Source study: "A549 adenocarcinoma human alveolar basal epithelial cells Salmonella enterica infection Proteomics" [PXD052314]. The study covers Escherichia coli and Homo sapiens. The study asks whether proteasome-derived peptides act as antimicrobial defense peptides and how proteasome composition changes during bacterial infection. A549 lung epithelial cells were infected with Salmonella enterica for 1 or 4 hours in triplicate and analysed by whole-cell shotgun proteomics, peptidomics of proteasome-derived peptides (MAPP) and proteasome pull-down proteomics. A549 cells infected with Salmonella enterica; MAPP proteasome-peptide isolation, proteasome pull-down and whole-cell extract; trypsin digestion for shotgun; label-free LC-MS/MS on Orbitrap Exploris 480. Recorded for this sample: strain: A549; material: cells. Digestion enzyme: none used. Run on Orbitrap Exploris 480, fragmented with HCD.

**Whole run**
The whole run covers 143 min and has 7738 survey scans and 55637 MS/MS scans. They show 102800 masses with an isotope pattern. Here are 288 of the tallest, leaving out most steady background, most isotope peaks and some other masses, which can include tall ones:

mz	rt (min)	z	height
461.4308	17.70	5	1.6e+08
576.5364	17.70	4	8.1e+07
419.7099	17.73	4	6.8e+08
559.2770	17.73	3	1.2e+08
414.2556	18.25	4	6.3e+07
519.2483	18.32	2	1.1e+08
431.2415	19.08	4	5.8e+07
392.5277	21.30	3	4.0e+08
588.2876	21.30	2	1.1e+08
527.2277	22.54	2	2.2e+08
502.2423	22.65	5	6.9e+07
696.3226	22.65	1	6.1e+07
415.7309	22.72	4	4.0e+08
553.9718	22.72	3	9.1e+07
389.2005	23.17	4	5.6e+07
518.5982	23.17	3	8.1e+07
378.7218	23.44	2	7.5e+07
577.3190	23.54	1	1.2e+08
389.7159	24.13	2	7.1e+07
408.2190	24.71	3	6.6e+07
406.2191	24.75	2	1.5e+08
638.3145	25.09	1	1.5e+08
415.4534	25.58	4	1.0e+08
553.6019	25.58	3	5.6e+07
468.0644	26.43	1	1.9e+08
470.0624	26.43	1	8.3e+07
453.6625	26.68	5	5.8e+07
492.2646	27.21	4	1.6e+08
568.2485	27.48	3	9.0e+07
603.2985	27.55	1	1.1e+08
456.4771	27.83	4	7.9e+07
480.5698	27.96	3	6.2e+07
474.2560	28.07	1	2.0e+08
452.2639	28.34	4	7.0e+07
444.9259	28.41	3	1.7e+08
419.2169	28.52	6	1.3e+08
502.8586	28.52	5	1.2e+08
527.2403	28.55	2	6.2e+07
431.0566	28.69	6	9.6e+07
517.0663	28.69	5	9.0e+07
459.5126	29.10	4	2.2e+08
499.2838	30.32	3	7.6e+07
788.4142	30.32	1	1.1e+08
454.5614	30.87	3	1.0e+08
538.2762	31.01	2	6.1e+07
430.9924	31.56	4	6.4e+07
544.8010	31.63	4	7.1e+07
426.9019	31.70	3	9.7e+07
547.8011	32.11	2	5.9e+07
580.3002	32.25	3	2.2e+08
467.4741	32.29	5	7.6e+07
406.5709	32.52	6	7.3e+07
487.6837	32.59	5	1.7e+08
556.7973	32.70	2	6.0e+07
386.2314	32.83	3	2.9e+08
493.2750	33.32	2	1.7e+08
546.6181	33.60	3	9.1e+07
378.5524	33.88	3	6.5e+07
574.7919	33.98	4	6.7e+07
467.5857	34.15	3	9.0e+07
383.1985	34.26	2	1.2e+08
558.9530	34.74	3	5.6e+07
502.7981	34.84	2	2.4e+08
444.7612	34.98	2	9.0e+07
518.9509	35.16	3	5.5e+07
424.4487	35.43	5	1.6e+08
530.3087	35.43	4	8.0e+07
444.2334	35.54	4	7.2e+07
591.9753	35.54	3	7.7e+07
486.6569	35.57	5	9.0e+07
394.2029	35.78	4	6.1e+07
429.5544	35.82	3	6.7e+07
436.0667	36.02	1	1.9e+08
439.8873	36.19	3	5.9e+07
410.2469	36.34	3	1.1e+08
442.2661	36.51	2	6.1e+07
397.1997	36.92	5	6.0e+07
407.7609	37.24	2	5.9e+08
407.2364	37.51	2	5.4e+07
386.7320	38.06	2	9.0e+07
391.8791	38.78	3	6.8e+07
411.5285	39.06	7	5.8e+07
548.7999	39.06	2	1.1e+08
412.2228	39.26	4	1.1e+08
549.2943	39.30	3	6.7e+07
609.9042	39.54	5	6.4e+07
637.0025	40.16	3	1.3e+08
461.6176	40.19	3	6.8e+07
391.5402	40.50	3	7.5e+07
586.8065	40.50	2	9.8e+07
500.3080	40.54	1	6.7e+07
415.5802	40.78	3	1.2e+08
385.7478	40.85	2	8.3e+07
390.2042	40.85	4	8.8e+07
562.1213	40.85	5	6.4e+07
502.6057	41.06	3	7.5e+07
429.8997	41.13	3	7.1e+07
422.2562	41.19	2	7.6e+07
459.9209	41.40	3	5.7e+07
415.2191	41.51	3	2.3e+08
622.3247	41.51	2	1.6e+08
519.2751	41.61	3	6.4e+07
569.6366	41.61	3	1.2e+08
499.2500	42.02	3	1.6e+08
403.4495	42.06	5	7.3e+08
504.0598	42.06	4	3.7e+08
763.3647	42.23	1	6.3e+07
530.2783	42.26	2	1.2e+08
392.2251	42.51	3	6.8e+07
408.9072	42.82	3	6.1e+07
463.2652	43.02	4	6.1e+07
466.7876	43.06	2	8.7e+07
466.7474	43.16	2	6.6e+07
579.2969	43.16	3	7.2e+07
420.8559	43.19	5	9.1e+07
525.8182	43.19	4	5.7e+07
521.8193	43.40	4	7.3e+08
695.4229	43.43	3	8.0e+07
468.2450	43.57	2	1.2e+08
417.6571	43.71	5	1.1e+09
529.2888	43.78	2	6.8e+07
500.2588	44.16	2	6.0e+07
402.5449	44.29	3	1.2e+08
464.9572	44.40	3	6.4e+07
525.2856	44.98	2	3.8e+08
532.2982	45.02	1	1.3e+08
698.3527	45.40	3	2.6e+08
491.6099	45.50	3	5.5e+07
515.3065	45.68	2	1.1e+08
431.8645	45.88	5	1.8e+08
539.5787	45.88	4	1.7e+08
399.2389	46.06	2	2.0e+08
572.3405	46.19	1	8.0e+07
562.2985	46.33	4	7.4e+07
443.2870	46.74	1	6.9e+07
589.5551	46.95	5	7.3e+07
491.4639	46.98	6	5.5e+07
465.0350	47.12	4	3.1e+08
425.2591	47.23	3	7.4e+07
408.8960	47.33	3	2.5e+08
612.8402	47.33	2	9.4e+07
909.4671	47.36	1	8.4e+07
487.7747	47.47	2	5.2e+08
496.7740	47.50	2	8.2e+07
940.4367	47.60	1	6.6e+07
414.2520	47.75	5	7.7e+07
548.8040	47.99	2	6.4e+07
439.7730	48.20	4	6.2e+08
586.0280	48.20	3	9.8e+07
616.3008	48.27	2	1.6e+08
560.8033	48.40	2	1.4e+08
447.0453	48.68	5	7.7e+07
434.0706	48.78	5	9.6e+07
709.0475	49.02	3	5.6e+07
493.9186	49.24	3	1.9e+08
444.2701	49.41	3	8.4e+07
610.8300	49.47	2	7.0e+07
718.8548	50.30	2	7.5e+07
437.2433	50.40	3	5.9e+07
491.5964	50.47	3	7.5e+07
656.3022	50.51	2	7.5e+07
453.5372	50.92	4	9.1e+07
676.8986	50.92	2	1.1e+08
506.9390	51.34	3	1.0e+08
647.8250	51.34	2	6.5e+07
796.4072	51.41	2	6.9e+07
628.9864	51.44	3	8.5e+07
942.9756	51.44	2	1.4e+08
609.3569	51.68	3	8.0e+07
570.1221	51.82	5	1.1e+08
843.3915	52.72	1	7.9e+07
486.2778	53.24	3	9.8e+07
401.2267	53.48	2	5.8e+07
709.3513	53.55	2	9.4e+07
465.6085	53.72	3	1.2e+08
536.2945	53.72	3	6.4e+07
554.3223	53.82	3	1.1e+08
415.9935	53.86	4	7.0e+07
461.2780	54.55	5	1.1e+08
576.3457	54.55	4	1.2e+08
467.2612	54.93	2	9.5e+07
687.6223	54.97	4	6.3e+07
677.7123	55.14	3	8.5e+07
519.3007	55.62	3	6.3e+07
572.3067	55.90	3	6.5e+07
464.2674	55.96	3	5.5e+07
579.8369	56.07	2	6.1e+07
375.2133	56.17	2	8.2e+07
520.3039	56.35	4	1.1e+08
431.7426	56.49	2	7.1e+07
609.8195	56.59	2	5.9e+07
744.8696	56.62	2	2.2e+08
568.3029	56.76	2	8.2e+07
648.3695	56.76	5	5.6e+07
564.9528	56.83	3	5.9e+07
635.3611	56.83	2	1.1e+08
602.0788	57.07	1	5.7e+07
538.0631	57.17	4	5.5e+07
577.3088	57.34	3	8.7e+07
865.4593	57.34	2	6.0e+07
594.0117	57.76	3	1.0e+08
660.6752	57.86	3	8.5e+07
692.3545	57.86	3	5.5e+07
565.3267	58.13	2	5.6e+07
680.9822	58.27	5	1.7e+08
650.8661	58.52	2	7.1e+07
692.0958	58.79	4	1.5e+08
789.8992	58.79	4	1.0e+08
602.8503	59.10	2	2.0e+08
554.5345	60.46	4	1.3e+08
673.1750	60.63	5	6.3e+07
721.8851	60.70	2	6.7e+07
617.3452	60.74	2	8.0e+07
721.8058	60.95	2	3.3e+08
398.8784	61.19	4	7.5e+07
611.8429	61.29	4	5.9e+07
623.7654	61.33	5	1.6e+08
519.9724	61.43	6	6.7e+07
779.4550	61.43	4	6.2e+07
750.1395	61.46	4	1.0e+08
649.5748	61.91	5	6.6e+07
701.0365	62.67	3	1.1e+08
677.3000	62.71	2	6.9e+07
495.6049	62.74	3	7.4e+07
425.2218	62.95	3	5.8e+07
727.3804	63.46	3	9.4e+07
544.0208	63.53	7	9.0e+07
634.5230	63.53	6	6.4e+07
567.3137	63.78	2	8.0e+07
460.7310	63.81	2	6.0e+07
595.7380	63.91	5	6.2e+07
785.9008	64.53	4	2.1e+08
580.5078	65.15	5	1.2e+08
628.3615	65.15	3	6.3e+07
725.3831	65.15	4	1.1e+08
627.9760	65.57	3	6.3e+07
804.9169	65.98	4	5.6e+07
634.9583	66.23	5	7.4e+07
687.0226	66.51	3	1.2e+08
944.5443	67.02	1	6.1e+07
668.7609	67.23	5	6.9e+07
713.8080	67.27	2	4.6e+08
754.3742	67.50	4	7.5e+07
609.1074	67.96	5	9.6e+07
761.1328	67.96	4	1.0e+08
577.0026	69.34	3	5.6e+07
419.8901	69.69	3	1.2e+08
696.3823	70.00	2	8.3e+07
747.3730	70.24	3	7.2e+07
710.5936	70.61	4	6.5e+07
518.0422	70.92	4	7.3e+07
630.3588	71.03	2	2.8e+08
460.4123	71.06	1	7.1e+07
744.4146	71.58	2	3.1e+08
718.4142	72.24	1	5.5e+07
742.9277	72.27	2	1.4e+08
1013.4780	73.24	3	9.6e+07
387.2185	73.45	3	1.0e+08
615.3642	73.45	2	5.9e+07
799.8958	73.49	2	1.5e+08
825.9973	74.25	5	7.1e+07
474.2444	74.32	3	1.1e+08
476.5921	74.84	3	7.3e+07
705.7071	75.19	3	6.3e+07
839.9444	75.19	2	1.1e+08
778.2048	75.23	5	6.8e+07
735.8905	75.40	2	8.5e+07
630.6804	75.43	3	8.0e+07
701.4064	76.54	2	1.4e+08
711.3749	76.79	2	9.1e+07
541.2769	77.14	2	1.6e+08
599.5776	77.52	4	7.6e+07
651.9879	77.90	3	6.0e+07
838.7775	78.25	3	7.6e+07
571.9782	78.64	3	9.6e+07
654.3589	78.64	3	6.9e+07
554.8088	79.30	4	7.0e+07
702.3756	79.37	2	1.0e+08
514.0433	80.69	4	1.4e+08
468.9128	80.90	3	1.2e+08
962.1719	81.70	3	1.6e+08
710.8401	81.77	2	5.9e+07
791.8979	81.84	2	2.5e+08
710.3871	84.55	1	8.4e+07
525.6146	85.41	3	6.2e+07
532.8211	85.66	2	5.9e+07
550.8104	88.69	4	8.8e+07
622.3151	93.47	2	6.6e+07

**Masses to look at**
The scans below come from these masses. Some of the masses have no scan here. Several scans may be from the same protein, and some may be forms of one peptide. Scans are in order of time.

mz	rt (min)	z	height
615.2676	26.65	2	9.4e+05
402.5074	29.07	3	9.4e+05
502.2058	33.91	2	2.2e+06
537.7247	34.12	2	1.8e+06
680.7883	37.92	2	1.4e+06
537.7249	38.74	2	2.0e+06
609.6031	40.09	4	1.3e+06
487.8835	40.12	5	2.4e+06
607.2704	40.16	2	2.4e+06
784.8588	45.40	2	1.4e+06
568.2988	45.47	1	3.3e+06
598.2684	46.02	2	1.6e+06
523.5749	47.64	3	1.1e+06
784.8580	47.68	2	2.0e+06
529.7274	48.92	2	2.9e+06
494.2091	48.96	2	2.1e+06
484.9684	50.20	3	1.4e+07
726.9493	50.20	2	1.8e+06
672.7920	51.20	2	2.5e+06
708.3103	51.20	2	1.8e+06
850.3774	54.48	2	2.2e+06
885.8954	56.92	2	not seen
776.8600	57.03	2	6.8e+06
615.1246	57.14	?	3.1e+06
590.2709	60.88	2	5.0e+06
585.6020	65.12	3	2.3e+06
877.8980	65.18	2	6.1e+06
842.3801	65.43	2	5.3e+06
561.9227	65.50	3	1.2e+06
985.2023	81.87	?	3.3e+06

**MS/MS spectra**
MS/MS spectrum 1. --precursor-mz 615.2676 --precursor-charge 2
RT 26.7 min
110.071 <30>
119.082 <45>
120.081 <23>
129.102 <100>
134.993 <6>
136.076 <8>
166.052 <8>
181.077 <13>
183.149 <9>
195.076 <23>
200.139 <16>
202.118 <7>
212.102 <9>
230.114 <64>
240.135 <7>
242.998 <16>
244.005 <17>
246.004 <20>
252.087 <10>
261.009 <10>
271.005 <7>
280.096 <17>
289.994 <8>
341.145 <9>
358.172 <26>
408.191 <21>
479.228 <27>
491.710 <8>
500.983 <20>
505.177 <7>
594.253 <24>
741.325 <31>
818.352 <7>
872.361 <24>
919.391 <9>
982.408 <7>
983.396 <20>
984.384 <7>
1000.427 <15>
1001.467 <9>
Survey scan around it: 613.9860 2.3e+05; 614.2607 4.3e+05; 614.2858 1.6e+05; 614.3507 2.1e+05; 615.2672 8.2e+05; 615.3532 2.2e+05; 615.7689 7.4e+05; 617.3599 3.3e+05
Peak annotations:
mz,ion
166.05,y1
280.10,y2
408.19,y3
479.23,y4
594.25,y5
741.33,y6
872.36,y7
1000.43,y8
230.11,b2
358.17,b3
982.41,y8-H2O
983.40,y8-NH3
491.71,y8-H2O++
212.10,b2-H2O
341.15,b3-NH3
202.12,a2
200.14,int(AK)
120.08,imm. F
Rank 1: TQQMFDAKNM[Oxidation]
Match confidence: 0.99
Protein: Tubulin beta-4B chain (TUBB4B, P68371) (or a close relative)

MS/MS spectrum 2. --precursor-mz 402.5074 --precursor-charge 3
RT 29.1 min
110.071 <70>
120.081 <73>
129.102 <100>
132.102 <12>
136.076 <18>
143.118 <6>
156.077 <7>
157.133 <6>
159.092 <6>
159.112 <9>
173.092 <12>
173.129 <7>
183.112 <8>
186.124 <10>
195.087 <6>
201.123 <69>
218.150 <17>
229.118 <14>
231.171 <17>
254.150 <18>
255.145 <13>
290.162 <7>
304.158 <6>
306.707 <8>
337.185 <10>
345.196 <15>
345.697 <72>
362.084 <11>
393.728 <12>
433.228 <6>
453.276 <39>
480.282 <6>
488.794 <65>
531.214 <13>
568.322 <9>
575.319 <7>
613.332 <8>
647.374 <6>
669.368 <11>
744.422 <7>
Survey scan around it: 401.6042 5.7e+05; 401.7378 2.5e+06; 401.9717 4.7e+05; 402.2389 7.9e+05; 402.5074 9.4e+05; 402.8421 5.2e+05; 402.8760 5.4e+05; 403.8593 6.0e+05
Peak annotations: no assignments
Rank 1: no peptide assigned

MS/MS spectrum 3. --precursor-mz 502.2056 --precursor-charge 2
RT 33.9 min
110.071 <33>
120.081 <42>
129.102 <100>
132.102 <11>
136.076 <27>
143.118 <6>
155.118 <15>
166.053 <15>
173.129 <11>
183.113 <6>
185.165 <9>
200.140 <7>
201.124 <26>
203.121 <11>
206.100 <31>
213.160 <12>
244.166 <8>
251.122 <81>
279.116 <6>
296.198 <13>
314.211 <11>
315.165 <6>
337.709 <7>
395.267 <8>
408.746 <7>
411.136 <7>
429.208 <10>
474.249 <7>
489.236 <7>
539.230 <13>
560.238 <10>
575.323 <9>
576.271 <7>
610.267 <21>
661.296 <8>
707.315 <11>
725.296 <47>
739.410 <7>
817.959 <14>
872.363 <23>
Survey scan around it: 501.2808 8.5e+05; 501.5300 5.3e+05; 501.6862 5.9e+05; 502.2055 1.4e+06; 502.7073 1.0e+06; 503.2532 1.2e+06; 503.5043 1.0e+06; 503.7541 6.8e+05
Peak annotations:
mz,ion
166.05,y1
411.14,y3
539.23,y4
610.27,y5
725.30,y6
872.36,y7
279.12,b2
707.32,b6
661.30,y6-CH4SO
251.12,a2
315.17,int(DAK)
429.21,int(DAKN)
120.08,imm. F
Rank 1: MFDAKNMM[Oxidation]
Match confidence: 0.95
Protein: Tubulin beta-4B chain (TUBB4B, P68371) (or a close relative)

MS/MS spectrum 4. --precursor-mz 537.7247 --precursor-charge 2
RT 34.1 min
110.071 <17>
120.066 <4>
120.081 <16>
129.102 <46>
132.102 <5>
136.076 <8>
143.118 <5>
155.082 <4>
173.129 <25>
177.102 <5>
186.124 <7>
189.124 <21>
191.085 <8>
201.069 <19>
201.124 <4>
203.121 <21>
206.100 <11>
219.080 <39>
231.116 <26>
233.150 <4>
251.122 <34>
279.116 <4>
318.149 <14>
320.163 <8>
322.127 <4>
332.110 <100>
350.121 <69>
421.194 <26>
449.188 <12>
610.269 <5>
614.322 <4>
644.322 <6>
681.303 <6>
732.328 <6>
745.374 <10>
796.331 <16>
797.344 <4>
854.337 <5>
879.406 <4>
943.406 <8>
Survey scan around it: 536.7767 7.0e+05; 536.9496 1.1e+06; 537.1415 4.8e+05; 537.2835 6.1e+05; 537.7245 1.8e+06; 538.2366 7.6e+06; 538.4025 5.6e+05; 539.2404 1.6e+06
Against scan 3, this peptide measures about 71.04 Da heavier. Recurring here: scan 3's b2. Moved by the same mass: scan 3's y4 to 610.27 (y5 here), y5 to 681.30 (y6 here), y6 to 796.33 (y7 here), y7 to 943.41 (y8 here).
Peak annotations:
mz,ion
610.27,y5
681.30,y6
796.33,y7
943.41,y8
279.12,b2
219.08,y2-H2O
350.12,y3-H2O
879.41,y8-CH4SO
251.12,a2
120.08,imm. F
Rank 1: MFDAKNMM[Oxidation]A
Match confidence: 0.55
Lower-ranked matches: MFDAKNM[Oxidation]MA (0.35)
Same sequence; the site is what is uncertain.
Protein: Tubulin beta-4B chain (TUBB4B, P68371) (or a close relative)

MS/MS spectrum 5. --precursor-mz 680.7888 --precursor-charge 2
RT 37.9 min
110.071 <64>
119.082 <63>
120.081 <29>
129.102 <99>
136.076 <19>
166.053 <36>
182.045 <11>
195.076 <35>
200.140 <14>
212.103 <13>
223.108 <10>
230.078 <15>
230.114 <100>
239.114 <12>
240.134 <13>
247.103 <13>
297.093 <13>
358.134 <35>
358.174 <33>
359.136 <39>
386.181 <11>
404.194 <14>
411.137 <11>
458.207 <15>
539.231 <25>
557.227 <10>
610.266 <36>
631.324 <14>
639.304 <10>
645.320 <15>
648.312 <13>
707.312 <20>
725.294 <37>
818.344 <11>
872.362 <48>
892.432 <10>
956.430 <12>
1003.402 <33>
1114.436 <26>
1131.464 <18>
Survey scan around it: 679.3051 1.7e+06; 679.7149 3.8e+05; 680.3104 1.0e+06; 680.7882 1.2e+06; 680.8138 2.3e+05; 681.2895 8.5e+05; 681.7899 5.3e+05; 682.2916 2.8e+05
Against scan 1, this peptide measures about 131.04 Da heavier. Recurring here: scan 1's b2, b3 and y1. Moved by the same mass: scan 1's y2 to 411.14 (y3 here), y3 to 539.23 (y4 here), y4 to 610.27 (y5 here), y5 to 725.29 (y6 here), y6 to 872.36 (y7 here).
Peak annotations:
mz,ion
166.05,y1
297.09,y2
411.14,y3
539.23,y4
610.27,y5
725.29,y6
872.36,y7
1003.40,y8
1131.46,y9
230.11,b2
358.17,b3
1114.44,y9-NH3
557.23,y9-H2O++
212.10,b2-H2O
200.14,int(AK)
120.08,imm. F
Rank 1: TQQMFDAKNMM[Oxidation]
Match confidence: 0.98
Protein: Tubulin beta-4B chain (TUBB4B, P68371) (or a close relative)

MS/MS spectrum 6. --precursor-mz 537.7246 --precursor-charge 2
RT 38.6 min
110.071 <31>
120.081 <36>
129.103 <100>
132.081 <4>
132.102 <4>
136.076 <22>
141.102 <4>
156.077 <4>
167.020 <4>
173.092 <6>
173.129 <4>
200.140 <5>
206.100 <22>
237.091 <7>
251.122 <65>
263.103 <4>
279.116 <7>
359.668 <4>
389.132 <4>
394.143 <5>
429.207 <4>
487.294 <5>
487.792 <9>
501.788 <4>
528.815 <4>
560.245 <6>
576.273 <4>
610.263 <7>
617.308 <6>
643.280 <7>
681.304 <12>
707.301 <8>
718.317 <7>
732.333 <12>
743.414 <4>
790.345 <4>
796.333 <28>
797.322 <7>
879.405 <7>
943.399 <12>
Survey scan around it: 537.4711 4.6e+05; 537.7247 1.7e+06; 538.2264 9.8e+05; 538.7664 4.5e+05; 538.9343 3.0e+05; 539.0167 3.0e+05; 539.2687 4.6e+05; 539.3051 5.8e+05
Against scan 3, the neutral mass is about 71.04 Da heavier. Shared peaks include scan 3's b2. Moved by the same mass: scan 3's y1 to 237.09 (y2 here), y4 to 610.26 (y5 here), y5 to 681.30 (y6 here), y6 to 796.33 (y7 here), y7 to 943.40 (y8 here).
Peak annotations:
mz,ion
237.09,y2
610.26,y5
681.30,y6
796.33,y7
943.40,y8
279.12,b2
394.14,b3
173.09,y2-CH4SO
617.31,y6-CH4SO
732.33,y7-CH4SO
879.41,y8-CH4SO
251.12,a2
429.21,int(DAKN)
120.08,imm. F
Rank 1: MFDAKNMM[Oxidation]A
Match confidence: 0.90
Lower-ranked matches: MFDAKNM[Oxidation]MA (0.10)
Same sequence; the site is what is uncertain.
Protein: Tubulin beta-4B chain (TUBB4B, P68371) (or a close relative)

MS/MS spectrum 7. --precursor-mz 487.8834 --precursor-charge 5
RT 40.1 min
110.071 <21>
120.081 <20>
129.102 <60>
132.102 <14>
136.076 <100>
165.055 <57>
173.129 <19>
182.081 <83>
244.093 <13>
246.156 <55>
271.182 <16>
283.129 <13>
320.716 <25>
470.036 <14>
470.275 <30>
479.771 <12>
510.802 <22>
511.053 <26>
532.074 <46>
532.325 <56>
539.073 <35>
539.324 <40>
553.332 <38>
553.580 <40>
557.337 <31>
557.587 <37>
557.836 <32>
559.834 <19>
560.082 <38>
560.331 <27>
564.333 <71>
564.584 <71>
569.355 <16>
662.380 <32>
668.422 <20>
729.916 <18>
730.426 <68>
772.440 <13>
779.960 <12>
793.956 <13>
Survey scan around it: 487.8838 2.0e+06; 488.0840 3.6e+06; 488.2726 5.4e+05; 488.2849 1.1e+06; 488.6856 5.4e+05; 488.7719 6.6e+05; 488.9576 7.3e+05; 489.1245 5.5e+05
Peak annotations:
mz,ion
182.08,y1
283.13,y2
569.36,b5
668.42,b6
136.08,imm. Y
Rank 1: KRGQVVKIIRPSETAGRYITY
Match confidence: 0.90
Protein: DNA-directed RNA polymerases I, II, and III subunit RPABC1 (POLR2E, P19388)

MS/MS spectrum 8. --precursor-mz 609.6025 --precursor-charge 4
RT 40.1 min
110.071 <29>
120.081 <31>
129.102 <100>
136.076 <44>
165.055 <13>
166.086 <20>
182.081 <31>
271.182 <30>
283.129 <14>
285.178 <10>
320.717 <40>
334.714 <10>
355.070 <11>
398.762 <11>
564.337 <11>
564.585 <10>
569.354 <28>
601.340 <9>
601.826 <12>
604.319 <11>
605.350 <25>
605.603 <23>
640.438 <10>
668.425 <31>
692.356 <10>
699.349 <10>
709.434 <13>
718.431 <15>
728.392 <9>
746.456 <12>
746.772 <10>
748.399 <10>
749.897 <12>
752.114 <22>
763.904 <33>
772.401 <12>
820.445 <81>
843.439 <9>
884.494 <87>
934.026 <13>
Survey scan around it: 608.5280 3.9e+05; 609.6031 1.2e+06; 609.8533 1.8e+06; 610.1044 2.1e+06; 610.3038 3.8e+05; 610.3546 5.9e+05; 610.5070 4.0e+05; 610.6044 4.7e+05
The same neutral mass as scan 7, at another charge and at about the same time. Recurring here: that scan's b5, b6, y1 and y2.
Peak annotations:
mz,ion
182.08,y1
283.13,y2
772.40,y6
843.44,y7
763.90,y13++
820.45,y14++
884.49,y15++
934.03,y16++
569.35,b5
285.18,b5++
668.43,b6
334.71,b6++
398.76,b7++
746.46,b13++
718.43,b19+++
752.11,b20+++
605.35,precursor-NH3++++
136.08,imm. Y
605.60,precursor-NH3++++ isotope
Rank 1: KRGQVVKIIRPSETAGRYITY
Match confidence: 0.90
Protein: DNA-directed RNA polymerases I, II, and III subunit RPABC1 (POLR2E, P19388)

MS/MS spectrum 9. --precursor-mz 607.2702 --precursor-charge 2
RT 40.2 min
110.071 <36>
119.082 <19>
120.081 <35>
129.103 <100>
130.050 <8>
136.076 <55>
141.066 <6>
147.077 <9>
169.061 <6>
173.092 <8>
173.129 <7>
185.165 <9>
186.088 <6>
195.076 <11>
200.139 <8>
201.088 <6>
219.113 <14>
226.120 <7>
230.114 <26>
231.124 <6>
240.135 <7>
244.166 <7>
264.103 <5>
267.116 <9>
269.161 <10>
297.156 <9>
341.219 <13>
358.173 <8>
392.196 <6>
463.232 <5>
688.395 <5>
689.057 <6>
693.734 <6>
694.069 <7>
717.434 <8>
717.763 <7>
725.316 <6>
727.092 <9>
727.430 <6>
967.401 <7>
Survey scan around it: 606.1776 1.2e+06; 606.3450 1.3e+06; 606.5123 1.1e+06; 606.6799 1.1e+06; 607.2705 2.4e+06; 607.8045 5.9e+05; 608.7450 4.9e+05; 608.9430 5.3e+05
Against scan 1, the neutral mass is about 15.99 Da lighter. Shared peaks include that scan's b2 and b3. Shifted by that mass: that scan's y2 to 264.10, y3 to 392.20, y4 to 463.23.
Peak annotations:
mz,ion
264.10,y2
392.20,y3
463.23,y4
230.11,b2
358.17,b3
967.40,y8-NH3
120.08,imm. F
Rank 1: TQQMFDAKNM
Match confidence: 0.99
Protein: Tubulin beta-4B chain (TUBB4B, P68371) (or a close relative)

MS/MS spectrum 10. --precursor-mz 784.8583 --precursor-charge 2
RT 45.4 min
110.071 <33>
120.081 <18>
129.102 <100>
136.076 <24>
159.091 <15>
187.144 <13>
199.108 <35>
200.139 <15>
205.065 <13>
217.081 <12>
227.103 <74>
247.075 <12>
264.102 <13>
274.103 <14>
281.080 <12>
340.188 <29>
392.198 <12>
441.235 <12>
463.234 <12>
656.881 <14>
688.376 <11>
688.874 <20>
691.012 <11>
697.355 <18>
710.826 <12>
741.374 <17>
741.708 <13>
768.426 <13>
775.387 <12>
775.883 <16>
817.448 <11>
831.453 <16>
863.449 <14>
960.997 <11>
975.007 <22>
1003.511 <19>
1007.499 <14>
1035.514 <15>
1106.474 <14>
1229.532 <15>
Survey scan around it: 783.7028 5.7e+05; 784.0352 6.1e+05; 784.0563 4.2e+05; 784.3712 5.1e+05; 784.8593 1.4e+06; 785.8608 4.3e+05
Against scan 9, the neutral mass is about 355.18 Da heavier. Shared peaks include scan 9's y2, y3 and y4.
Peak annotations:
mz,ion
264.10,y2
392.20,y3
463.23,y4
1229.53,y10
227.10,b2
340.19,b3
441.24,b4
697.36,b6
247.08,y2-NH3
199.11,a2
120.08,imm. F
Rank 1: PELTQQM[Oxidation]FDAKNM
Match confidence: 0.99
Protein: Tubulin beta-4B chain (TUBB4B, P68371) (or a close relative)

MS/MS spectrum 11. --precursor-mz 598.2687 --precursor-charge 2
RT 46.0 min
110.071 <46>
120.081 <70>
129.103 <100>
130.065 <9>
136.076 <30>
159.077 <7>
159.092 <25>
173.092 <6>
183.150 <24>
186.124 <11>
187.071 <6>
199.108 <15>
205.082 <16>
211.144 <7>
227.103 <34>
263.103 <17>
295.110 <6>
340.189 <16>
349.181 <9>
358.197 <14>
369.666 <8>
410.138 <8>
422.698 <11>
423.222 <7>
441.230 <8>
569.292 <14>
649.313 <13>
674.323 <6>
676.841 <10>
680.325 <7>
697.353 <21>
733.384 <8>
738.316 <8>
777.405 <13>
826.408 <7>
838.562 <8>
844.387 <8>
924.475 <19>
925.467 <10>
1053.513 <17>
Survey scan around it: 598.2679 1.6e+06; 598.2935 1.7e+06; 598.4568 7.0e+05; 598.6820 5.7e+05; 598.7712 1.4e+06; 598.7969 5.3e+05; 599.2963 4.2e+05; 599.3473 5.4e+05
Against scan 10, this peptide measures about 373.18 Da lighter. Recurring here: scan 10's b2, b3, b4 and b6.
Peak annotations:
mz,ion
205.08,y2
227.10,b2
340.19,b3
441.23,b4
569.29,b5
697.35,b6
844.39,b7
187.07,y2-H2O
423.22,b4-H2O
680.33,b6-NH3
199.11,a2
410.14,int(M[Oxidation]FD)
120.08,imm. F
Rank 1: PELTQQM[Oxidation]FDA
Match confidence: 0.99
Protein: Tubulin beta-4B chain (TUBB4B, P68371) (or a close relative)

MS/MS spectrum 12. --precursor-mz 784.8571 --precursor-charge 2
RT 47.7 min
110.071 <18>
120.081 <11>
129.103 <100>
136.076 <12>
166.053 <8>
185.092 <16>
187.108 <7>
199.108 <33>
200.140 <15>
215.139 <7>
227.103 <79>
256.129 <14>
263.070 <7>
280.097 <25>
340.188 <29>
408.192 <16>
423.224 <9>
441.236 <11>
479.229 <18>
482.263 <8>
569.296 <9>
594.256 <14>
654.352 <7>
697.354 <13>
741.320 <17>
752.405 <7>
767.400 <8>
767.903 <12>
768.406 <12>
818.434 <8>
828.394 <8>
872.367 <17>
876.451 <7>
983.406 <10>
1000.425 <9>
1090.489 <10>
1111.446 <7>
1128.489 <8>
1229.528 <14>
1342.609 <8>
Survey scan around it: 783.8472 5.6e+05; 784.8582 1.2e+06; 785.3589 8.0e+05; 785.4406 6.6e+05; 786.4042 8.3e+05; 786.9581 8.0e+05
The same precursor as scan 10, but 2 min later. A modification may sit on another residue here, which would move the fragments between the two sites. Recurring here: scan 10's b2, b3, b4, b6 and y10.
Peak annotations:
mz,ion
166.05,y1
280.10,y2
408.19,y3
479.23,y4
594.26,y5
741.32,y6
872.37,y7
1000.43,y8
1128.49,y9
1229.53,y10
1342.61,y11
227.10,b2
340.19,b3
441.24,b4
569.30,b5
697.35,b6
828.39,b7
1090.49,b9
263.07,y2-NH3
983.41,y8-NH3
1111.45,y9-NH3
423.22,b4-H2O
199.11,a2
200.14,int(AK)
215.14,int(LT)
120.08,imm. F
Rank 1: PELTQQMFDAKNM[Oxidation]
Match confidence: 0.99
Protein: Tubulin beta-4B chain (TUBB4B, P68371) (or a close relative)

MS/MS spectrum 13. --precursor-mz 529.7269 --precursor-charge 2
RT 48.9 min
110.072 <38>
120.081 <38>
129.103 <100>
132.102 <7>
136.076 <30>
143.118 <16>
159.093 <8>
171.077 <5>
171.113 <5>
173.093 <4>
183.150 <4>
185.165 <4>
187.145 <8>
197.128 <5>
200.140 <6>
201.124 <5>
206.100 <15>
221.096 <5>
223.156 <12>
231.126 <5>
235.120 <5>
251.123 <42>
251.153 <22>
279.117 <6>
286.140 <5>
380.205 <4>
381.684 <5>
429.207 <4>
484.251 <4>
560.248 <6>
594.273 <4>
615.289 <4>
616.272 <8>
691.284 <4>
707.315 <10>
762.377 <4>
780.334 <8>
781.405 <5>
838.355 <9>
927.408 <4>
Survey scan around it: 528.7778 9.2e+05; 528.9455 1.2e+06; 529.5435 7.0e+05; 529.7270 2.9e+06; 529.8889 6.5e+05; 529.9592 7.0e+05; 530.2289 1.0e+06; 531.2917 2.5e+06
Relative to scan 6, this peptide measures about 16.00 Da lighter. Shared peaks include scan 6's b2. Shifted by that mass: scan 6's y2 to 221.10, y5 to 594.27, y7 to 780.33, y8 to 927.41.
Peak annotations:
mz,ion
221.10,y2
594.27,y5
780.33,y7
927.41,y8
279.12,b2
707.32,b6
838.36,b7
251.12,a2
429.21,int(DAKN)
120.08,imm. F
Rank 1: MFDAKNMMA
Match confidence: 0.99
Protein: Tubulin beta-4B chain (TUBB4B, P68371) (or a close relative)

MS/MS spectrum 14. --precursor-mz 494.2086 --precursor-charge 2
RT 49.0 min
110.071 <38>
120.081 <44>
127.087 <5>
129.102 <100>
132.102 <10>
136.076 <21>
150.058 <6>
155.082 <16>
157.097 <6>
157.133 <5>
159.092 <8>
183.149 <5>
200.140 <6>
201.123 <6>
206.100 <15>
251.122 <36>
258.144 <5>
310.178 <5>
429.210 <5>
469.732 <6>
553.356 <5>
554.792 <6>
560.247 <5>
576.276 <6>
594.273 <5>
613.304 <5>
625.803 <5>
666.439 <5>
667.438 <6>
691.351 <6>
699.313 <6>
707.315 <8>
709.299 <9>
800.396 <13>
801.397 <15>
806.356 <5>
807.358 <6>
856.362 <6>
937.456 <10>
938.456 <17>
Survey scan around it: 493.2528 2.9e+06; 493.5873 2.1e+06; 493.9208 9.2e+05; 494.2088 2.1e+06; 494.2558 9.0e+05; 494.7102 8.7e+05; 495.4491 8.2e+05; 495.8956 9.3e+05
Against scan 3, the neutral mass is about 15.99 Da lighter. Shared peaks include scan 3's b6. Shifted by that mass: scan 3's y1 to 150.06, y5 to 594.27, y6 to 709.30, y7 to 856.36.
Peak annotations:
mz,ion
150.06,y1
594.27,y5
709.30,y6
856.36,y7
707.32,b6
251.12,a2
429.21,int(DAKN)
120.08,imm. F
Rank 1: MFDAKNMM
Match confidence: 0.99
Protein: Tubulin beta-4B chain (TUBB4B, P68371) (or a close relative)

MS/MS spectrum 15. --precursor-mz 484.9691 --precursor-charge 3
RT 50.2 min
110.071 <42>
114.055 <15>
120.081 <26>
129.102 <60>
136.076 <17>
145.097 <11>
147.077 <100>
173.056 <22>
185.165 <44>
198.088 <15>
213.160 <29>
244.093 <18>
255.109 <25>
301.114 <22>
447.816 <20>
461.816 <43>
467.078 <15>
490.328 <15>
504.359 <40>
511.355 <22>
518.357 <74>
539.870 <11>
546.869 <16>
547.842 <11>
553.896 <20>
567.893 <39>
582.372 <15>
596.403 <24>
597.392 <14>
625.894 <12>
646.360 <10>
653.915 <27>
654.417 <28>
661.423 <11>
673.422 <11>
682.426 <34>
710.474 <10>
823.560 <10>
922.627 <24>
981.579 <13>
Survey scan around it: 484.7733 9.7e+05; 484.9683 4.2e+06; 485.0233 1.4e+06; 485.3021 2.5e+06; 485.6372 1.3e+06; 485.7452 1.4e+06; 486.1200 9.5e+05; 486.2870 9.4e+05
Peak annotations:
mz,ion
147.08,y2
114.06,b1
582.37,b5
710.47,b6
823.56,b7
922.63,b8
461.82,b8++
518.36,b9++
567.89,b10++
596.40,b11++
653.92,b12++
682.43,b13++
244.09,y3-H2O
301.11,y4-H2O
625.89,y12-H2O++
661.42,y13-H2O++
673.42,b13-H2O++
173.06,int(GD)
185.17,int(LV-CO)
213.16,int(LV)
654.42,b12++ isotope
Rank 1: [Acetyl]-AAIRKKLVIVGDGA
Match confidence: 0.99
Protein: Rho-related GTP-binding protein RhoC (RHOC, P08134) (or a close relative)

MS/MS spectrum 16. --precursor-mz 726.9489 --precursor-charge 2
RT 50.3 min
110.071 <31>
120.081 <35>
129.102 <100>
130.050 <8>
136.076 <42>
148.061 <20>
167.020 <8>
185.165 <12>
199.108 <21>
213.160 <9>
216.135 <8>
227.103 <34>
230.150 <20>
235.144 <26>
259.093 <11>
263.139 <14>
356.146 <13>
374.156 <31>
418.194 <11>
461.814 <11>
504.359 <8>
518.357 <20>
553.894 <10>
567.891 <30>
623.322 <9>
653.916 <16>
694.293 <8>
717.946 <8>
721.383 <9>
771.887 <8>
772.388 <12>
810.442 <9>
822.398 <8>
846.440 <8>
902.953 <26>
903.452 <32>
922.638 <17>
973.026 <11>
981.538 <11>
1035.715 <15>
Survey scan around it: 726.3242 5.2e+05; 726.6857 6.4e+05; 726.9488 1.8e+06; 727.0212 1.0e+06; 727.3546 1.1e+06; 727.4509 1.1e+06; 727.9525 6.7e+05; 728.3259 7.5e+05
Same neutral mass as scan 15, at another charge and at about the same time. Recurring here: that scan's b8++, b9++, b10++ and b12++.
Peak annotations:
mz,ion
418.19,y5
461.81,b8++
1035.72,b9
518.36,b9++
567.89,b10++
653.92,b12++
717.95,precursor-H2O++
Rank 1: [Acetyl]-AAIRKKLVIVGDGA
Match confidence: 0.90
Protein: Rho-related GTP-binding protein RhoC (RHOC, P08134) (or a close relative)

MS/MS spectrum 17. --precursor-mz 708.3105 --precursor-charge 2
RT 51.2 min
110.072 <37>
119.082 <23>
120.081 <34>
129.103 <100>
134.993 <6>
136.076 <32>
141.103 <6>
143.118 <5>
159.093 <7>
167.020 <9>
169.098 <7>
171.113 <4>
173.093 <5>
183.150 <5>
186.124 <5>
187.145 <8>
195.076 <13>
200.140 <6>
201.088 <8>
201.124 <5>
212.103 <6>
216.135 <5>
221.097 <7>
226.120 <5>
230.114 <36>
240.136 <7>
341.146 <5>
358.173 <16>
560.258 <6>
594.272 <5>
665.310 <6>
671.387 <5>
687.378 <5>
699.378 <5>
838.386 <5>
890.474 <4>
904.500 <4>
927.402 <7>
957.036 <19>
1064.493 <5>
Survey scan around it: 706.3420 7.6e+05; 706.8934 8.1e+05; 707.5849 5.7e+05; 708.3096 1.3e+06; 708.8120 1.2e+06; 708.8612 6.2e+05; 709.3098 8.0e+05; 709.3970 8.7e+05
Compared with scan 9, this peptide measures about 202.08 Da heavier. The peaks in common include that scan's b2 and b3. Shifted by that mass: scan 9's y3 to 594.27 (y5 here), y4 to 665.31 (y6 here).
Peak annotations:
mz,ion
221.10,y2
594.27,y5
665.31,y6
927.40,y8
230.11,b2
358.17,b3
1064.49,b9
212.10,b2-H2O
341.15,b3-NH3
120.08,imm. F
Rank 1: TQQMFDAKNMMA
Match confidence: 0.98
Protein: Tubulin beta-4B chain (TUBB4B, P68371) (or a close relative)

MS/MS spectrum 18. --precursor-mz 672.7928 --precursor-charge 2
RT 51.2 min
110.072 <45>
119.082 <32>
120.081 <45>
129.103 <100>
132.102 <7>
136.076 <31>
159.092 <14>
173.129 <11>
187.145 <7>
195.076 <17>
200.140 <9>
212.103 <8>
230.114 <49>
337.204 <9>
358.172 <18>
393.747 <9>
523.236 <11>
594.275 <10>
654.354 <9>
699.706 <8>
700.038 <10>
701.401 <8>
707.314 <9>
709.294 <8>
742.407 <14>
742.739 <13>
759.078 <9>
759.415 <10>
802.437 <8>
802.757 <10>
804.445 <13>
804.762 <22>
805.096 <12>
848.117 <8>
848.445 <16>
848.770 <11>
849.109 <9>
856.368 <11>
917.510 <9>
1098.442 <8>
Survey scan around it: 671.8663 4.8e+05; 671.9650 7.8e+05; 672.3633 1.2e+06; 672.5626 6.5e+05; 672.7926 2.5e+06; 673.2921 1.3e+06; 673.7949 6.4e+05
Relative to scan 5, this peptide measures about 15.99 Da lighter. Recurring here: scan 5's b2 and b3. Shifted by that mass: that scan's y4 to 523.24, y5 to 594.28, y6 to 709.29, y7 to 856.37.
Peak annotations:
mz,ion
523.24,y4
594.28,y5
709.29,y6
856.37,y7
230.11,b2
358.17,b3
1098.44,y9-NH3
212.10,b2-H2O
120.08,imm. F
Rank 1: TQQMFDAKNMM
Match confidence: 0.99
Protein: Tubulin beta-4B chain (TUBB4B, P68371) (or a close relative)

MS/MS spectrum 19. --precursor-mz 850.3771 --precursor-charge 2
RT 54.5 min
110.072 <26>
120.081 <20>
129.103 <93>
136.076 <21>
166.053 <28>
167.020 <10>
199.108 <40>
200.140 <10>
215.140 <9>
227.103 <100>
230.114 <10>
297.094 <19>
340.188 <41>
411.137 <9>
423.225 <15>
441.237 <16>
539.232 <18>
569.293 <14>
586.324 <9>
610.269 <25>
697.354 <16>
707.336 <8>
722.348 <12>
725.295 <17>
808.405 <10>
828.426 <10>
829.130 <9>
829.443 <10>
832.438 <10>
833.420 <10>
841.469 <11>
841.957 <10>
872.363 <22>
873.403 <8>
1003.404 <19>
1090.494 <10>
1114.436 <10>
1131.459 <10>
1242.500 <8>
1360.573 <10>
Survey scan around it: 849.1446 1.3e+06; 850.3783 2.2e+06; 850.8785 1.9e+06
Against scan 10, this peptide measures about 131.04 Da heavier. Recurring here: scan 10's b2, b3, b4 and b6. Shifted by that mass: scan 10's y10 to 1360.57 (y11 here).
Peak annotations:
mz,ion
166.05,y1
297.09,y2
411.14,y3
539.23,y4
610.27,y5
725.30,y6
872.36,y7
1003.40,y8
1131.46,y9
1360.57,y11
227.10,b2
340.19,b3
441.24,b4
569.29,b5
697.35,b6
1090.49,b9
1114.44,y9-NH3
1242.50,y10-NH3
423.23,b4-H2O
199.11,a2
200.14,int(AK)
215.14,int(LT)
230.11,int(TQ)
120.08,imm. F
Rank 1: PELTQQMFDAKNMM[Oxidation]
Match confidence: 0.98
Protein: Tubulin beta-4B chain (TUBB4B, P68371) (or a close relative)

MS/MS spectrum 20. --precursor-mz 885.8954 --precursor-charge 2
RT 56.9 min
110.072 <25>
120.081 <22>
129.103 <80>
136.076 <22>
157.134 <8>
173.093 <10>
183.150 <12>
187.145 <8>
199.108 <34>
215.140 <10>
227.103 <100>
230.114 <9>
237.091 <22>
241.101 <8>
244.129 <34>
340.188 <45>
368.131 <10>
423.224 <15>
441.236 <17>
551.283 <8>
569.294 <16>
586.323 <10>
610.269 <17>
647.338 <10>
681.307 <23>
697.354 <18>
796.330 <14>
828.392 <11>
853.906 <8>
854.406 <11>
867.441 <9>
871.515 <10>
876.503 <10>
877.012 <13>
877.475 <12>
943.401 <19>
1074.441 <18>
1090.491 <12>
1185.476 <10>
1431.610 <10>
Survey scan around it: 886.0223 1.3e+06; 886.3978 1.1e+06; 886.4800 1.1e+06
Compared with scan 19, the neutral mass is about 71.04 Da heavier. Shared peaks include scan 19's b2, b3, b4, b5, b6 and b9. Shifted by that mass: that scan's y1 to 237.09 (y2 here), y2 to 368.13 (y3 here), y4 to 610.27 (y5 here), y5 to 681.31 (y6 here), y6 to 796.33 (y7 here).
Peak annotations:
mz,ion
237.09,y2
368.13,y3
610.27,y5
681.31,y6
796.33,y7
943.40,y8
1074.44,y9
1431.61,y12
227.10,b2
340.19,b3
441.24,b4
569.29,b5
697.35,b6
828.39,b7
1090.49,b9
173.09,y2-CH4SO
1185.48,y10-NH3
423.22,b4-H2O
551.28,b5-H2O
199.11,a2
187.15,int(LT-CO)
215.14,int(LT)
230.11,int(TQ)
120.08,imm. F
Rank 1: PELTQQMFDAKNMM[Oxidation]A
Match confidence: 0.95
Protein: Tubulin beta-4B chain (TUBB4B, P68371) (or a close relative)

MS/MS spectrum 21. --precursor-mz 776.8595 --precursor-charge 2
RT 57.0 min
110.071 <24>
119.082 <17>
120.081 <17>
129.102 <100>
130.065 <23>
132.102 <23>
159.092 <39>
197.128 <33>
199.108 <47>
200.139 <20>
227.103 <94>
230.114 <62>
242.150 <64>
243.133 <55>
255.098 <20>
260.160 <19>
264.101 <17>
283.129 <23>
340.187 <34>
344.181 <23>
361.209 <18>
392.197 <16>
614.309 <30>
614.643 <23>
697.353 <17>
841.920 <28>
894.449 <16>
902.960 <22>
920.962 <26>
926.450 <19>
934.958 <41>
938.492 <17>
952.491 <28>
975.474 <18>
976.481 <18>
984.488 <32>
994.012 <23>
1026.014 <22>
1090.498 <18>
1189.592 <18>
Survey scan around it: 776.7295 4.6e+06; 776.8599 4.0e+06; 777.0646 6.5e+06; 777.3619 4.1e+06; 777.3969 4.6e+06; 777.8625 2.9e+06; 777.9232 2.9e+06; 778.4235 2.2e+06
Relative to scan 12, this peptide measures about 16.00 Da lighter. Recurring here: scan 12's b2, b3, b6 and b9. Shifted by that mass: that scan's y2 to 264.10, y3 to 392.20.
Peak annotations:
mz,ion
264.10,y2
392.20,y3
227.10,b2
340.19,b3
697.35,b6
1090.50,b9
199.11,a2
344.18,int(ELT)
120.08,imm. F
Rank 1: PELTQQMFDAKNM
Match confidence: 0.99
Protein: Tubulin beta-4B chain (TUBB4B, P68371) (or a close relative)

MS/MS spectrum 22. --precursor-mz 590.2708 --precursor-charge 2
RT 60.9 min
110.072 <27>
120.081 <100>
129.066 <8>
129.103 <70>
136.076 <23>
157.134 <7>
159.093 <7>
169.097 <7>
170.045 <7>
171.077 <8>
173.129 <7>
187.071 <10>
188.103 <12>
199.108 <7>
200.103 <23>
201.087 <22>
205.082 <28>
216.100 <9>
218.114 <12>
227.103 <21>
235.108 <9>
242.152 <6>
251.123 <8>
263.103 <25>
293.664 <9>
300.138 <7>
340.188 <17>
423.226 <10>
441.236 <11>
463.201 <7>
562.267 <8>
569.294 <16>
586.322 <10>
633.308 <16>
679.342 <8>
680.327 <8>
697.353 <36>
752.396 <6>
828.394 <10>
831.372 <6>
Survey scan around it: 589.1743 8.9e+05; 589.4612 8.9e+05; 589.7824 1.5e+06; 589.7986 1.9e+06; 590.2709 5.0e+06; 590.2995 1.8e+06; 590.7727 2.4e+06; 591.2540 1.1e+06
Relative to scan 11, the neutral mass is about 16.00 Da lighter. The peaks in common include scan 11's b2, b3, b4, b5, b6 and y2. Shifted by that mass: scan 11's b7 to 828.39.
Peak annotations:
mz,ion
205.08,y2
227.10,b2
340.19,b3
441.24,b4
569.29,b5
697.35,b6
828.39,b7
187.07,y2-H2O
423.23,b4-H2O
679.34,b6-H2O
680.33,b6-NH3
199.11,a2
235.11,int(FD-CO)
263.10,int(FD)
120.08,imm. F
Rank 1: PELTQQMFDA
Match confidence: 0.99
Protein: Tubulin beta-4B chain (TUBB4B, P68371) (or a close relative)

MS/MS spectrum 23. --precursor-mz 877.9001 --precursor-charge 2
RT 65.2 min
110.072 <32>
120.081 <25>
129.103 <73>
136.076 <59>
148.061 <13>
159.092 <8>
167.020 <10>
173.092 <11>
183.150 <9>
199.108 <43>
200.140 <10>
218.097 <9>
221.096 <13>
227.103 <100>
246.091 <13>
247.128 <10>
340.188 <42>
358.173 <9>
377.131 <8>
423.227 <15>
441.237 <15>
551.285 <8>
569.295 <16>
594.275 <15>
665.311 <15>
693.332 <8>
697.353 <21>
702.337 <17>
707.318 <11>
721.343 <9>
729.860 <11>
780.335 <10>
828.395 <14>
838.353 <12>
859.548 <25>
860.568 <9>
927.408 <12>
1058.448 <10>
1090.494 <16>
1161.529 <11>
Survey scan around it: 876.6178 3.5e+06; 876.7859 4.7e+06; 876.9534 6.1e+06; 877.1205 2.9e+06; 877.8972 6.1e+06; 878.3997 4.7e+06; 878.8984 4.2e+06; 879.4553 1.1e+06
Compared with scan 20, this peptide measures about 15.99 Da lighter. Shared peaks include scan 20's b2, b3, b4, b5, b6, b7 and b9. Shifted by that mass: that scan's y2 to 221.10, y5 to 594.28, y6 to 665.31, y7 to 780.34, y8 to 927.41.
Peak annotations:
mz,ion
221.10,y2
594.28,y5
665.31,y6
780.34,y7
927.41,y8
1058.45,y9
227.10,b2
340.19,b3
441.24,b4
569.30,b5
697.35,b6
828.40,b7
1090.49,b9
1161.53,b10
702.34,b12++
423.23,b4-H2O
551.29,b5-H2O
693.33,b12-H2O++
199.11,a2
200.14,int(AK)
218.10,int(NM-CO)
246.09,int(NM)
358.17,int(TQQ)
377.13,int(NMM)
120.08,imm. F
Rank 1: PELTQQMFDAKNMMA
Match confidence: 0.99
Protein: Tubulin beta-4B chain (TUBB4B, P68371) (or a close relative)

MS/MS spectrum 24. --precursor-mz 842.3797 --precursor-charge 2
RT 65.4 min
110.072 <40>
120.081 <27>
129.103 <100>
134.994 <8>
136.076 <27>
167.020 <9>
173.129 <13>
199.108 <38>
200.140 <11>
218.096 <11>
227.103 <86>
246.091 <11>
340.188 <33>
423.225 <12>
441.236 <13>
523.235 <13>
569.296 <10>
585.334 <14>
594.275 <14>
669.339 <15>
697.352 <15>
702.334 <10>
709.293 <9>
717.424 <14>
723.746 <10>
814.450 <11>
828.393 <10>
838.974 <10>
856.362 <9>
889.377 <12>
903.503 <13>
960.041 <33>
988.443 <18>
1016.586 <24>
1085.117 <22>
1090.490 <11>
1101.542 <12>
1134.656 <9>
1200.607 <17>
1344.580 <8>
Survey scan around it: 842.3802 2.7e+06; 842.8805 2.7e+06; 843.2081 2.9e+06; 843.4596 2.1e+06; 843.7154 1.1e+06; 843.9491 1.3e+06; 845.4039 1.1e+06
Relative to scan 19, this peptide measures about 15.99 Da lighter. The peaks in common include scan 19's b2, b3, b4, b5, b6 and b9. Shifted by that mass: that scan's y4 to 523.24, y5 to 594.28, y7 to 856.36, y11 to 1344.58.
Peak annotations:
mz,ion
523.24,y4
594.28,y5
856.36,y7
1344.58,y11
227.10,b2
340.19,b3
441.24,b4
569.30,b5
697.35,b6
828.39,b7
1090.49,b9
702.33,b12++
423.23,b4-H2O
199.11,a2
200.14,int(AK)
218.10,int(NM-CO)
246.09,int(NM)
120.08,imm. F
Rank 1: PELTQQMFDAKNMM
Match confidence: 0.99
Protein: Tubulin beta-4B chain (TUBB4B, P68371) (or a close relative)

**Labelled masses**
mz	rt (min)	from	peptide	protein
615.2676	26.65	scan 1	TQQMFDAKNM[Oxidation]	TUBB4B (or a close relative)
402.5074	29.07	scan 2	unknown	-
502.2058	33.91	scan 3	MFDAKNMM[Oxidation]	TUBB4B (or a close relative)
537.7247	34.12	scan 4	MFDAKNMM[Oxidation]A (site uncertain)	TUBB4B (or a close relative)
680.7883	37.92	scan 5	TQQMFDAKNMM[Oxidation]	TUBB4B (or a close relative)
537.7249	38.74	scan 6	MFDAKNMM[Oxidation]A (site uncertain)	TUBB4B (or a close relative)
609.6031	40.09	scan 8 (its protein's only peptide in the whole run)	KRGQVVKIIRPSETAGRYITY	POLR2E (rests on one peptide)
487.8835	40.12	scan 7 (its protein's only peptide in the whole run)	KRGQVVKIIRPSETAGRYITY	POLR2E (rests on one peptide)
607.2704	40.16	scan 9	TQQMFDAKNM	TUBB4B (or a close relative)
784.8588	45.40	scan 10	PELTQQM[Oxidation]FDAKNM	TUBB4B (or a close relative)
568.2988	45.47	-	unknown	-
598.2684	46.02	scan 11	PELTQQM[Oxidation]FDA	TUBB4B (or a close relative)
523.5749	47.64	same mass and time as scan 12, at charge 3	PELTQQMFDAKNM[Oxidation]	TUBB4B (or a close relative)
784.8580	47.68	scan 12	PELTQQMFDAKNM[Oxidation]	TUBB4B (or a close relative)
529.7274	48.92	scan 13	MFDAKNMMA	TUBB4B (or a close relative)
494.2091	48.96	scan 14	MFDAKNMM	TUBB4B (or a close relative)
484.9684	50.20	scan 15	[Acetyl]-AAIRKKLVIVGDGA	RHOC (or a close relative)
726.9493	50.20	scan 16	[Acetyl]-AAIRKKLVIVGDGA	RHOC (or a close relative)
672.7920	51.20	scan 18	TQQMFDAKNMM	TUBB4B (or a close relative)
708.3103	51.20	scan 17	TQQMFDAKNMMA	TUBB4B (or a close relative)
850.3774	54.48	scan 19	PELTQQMFDAKNMM[Oxidation]	TUBB4B (or a close relative)
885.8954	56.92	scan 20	PELTQQMFDAKNMM[Oxidation]A	TUBB4B (or a close relative)
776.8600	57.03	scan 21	PELTQQMFDAKNM	TUBB4B (or a close relative)
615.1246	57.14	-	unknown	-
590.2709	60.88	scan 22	PELTQQMFDA	TUBB4B (or a close relative)
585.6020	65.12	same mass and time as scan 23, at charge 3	PELTQQMFDAKNMMA	TUBB4B (or a close relative)
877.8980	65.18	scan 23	PELTQQMFDAKNMMA	TUBB4B (or a close relative)
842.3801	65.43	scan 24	PELTQQMFDAKNMM	TUBB4B (or a close relative)
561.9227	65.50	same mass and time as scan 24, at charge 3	PELTQQMFDAKNMM	TUBB4B (or a close relative)
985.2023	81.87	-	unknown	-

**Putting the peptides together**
- Scans 1, 3, 4, 5, 6, 9, 10, 11, 12, 13, 14, 17, 18, 19, 20, 21, 22, 23 and 24: 9 peptides of Tubulin beta-4B chain (TUBB4B, P68371). These scans cover residues 287-301 of its 445 residues. Each could also come from a close relative.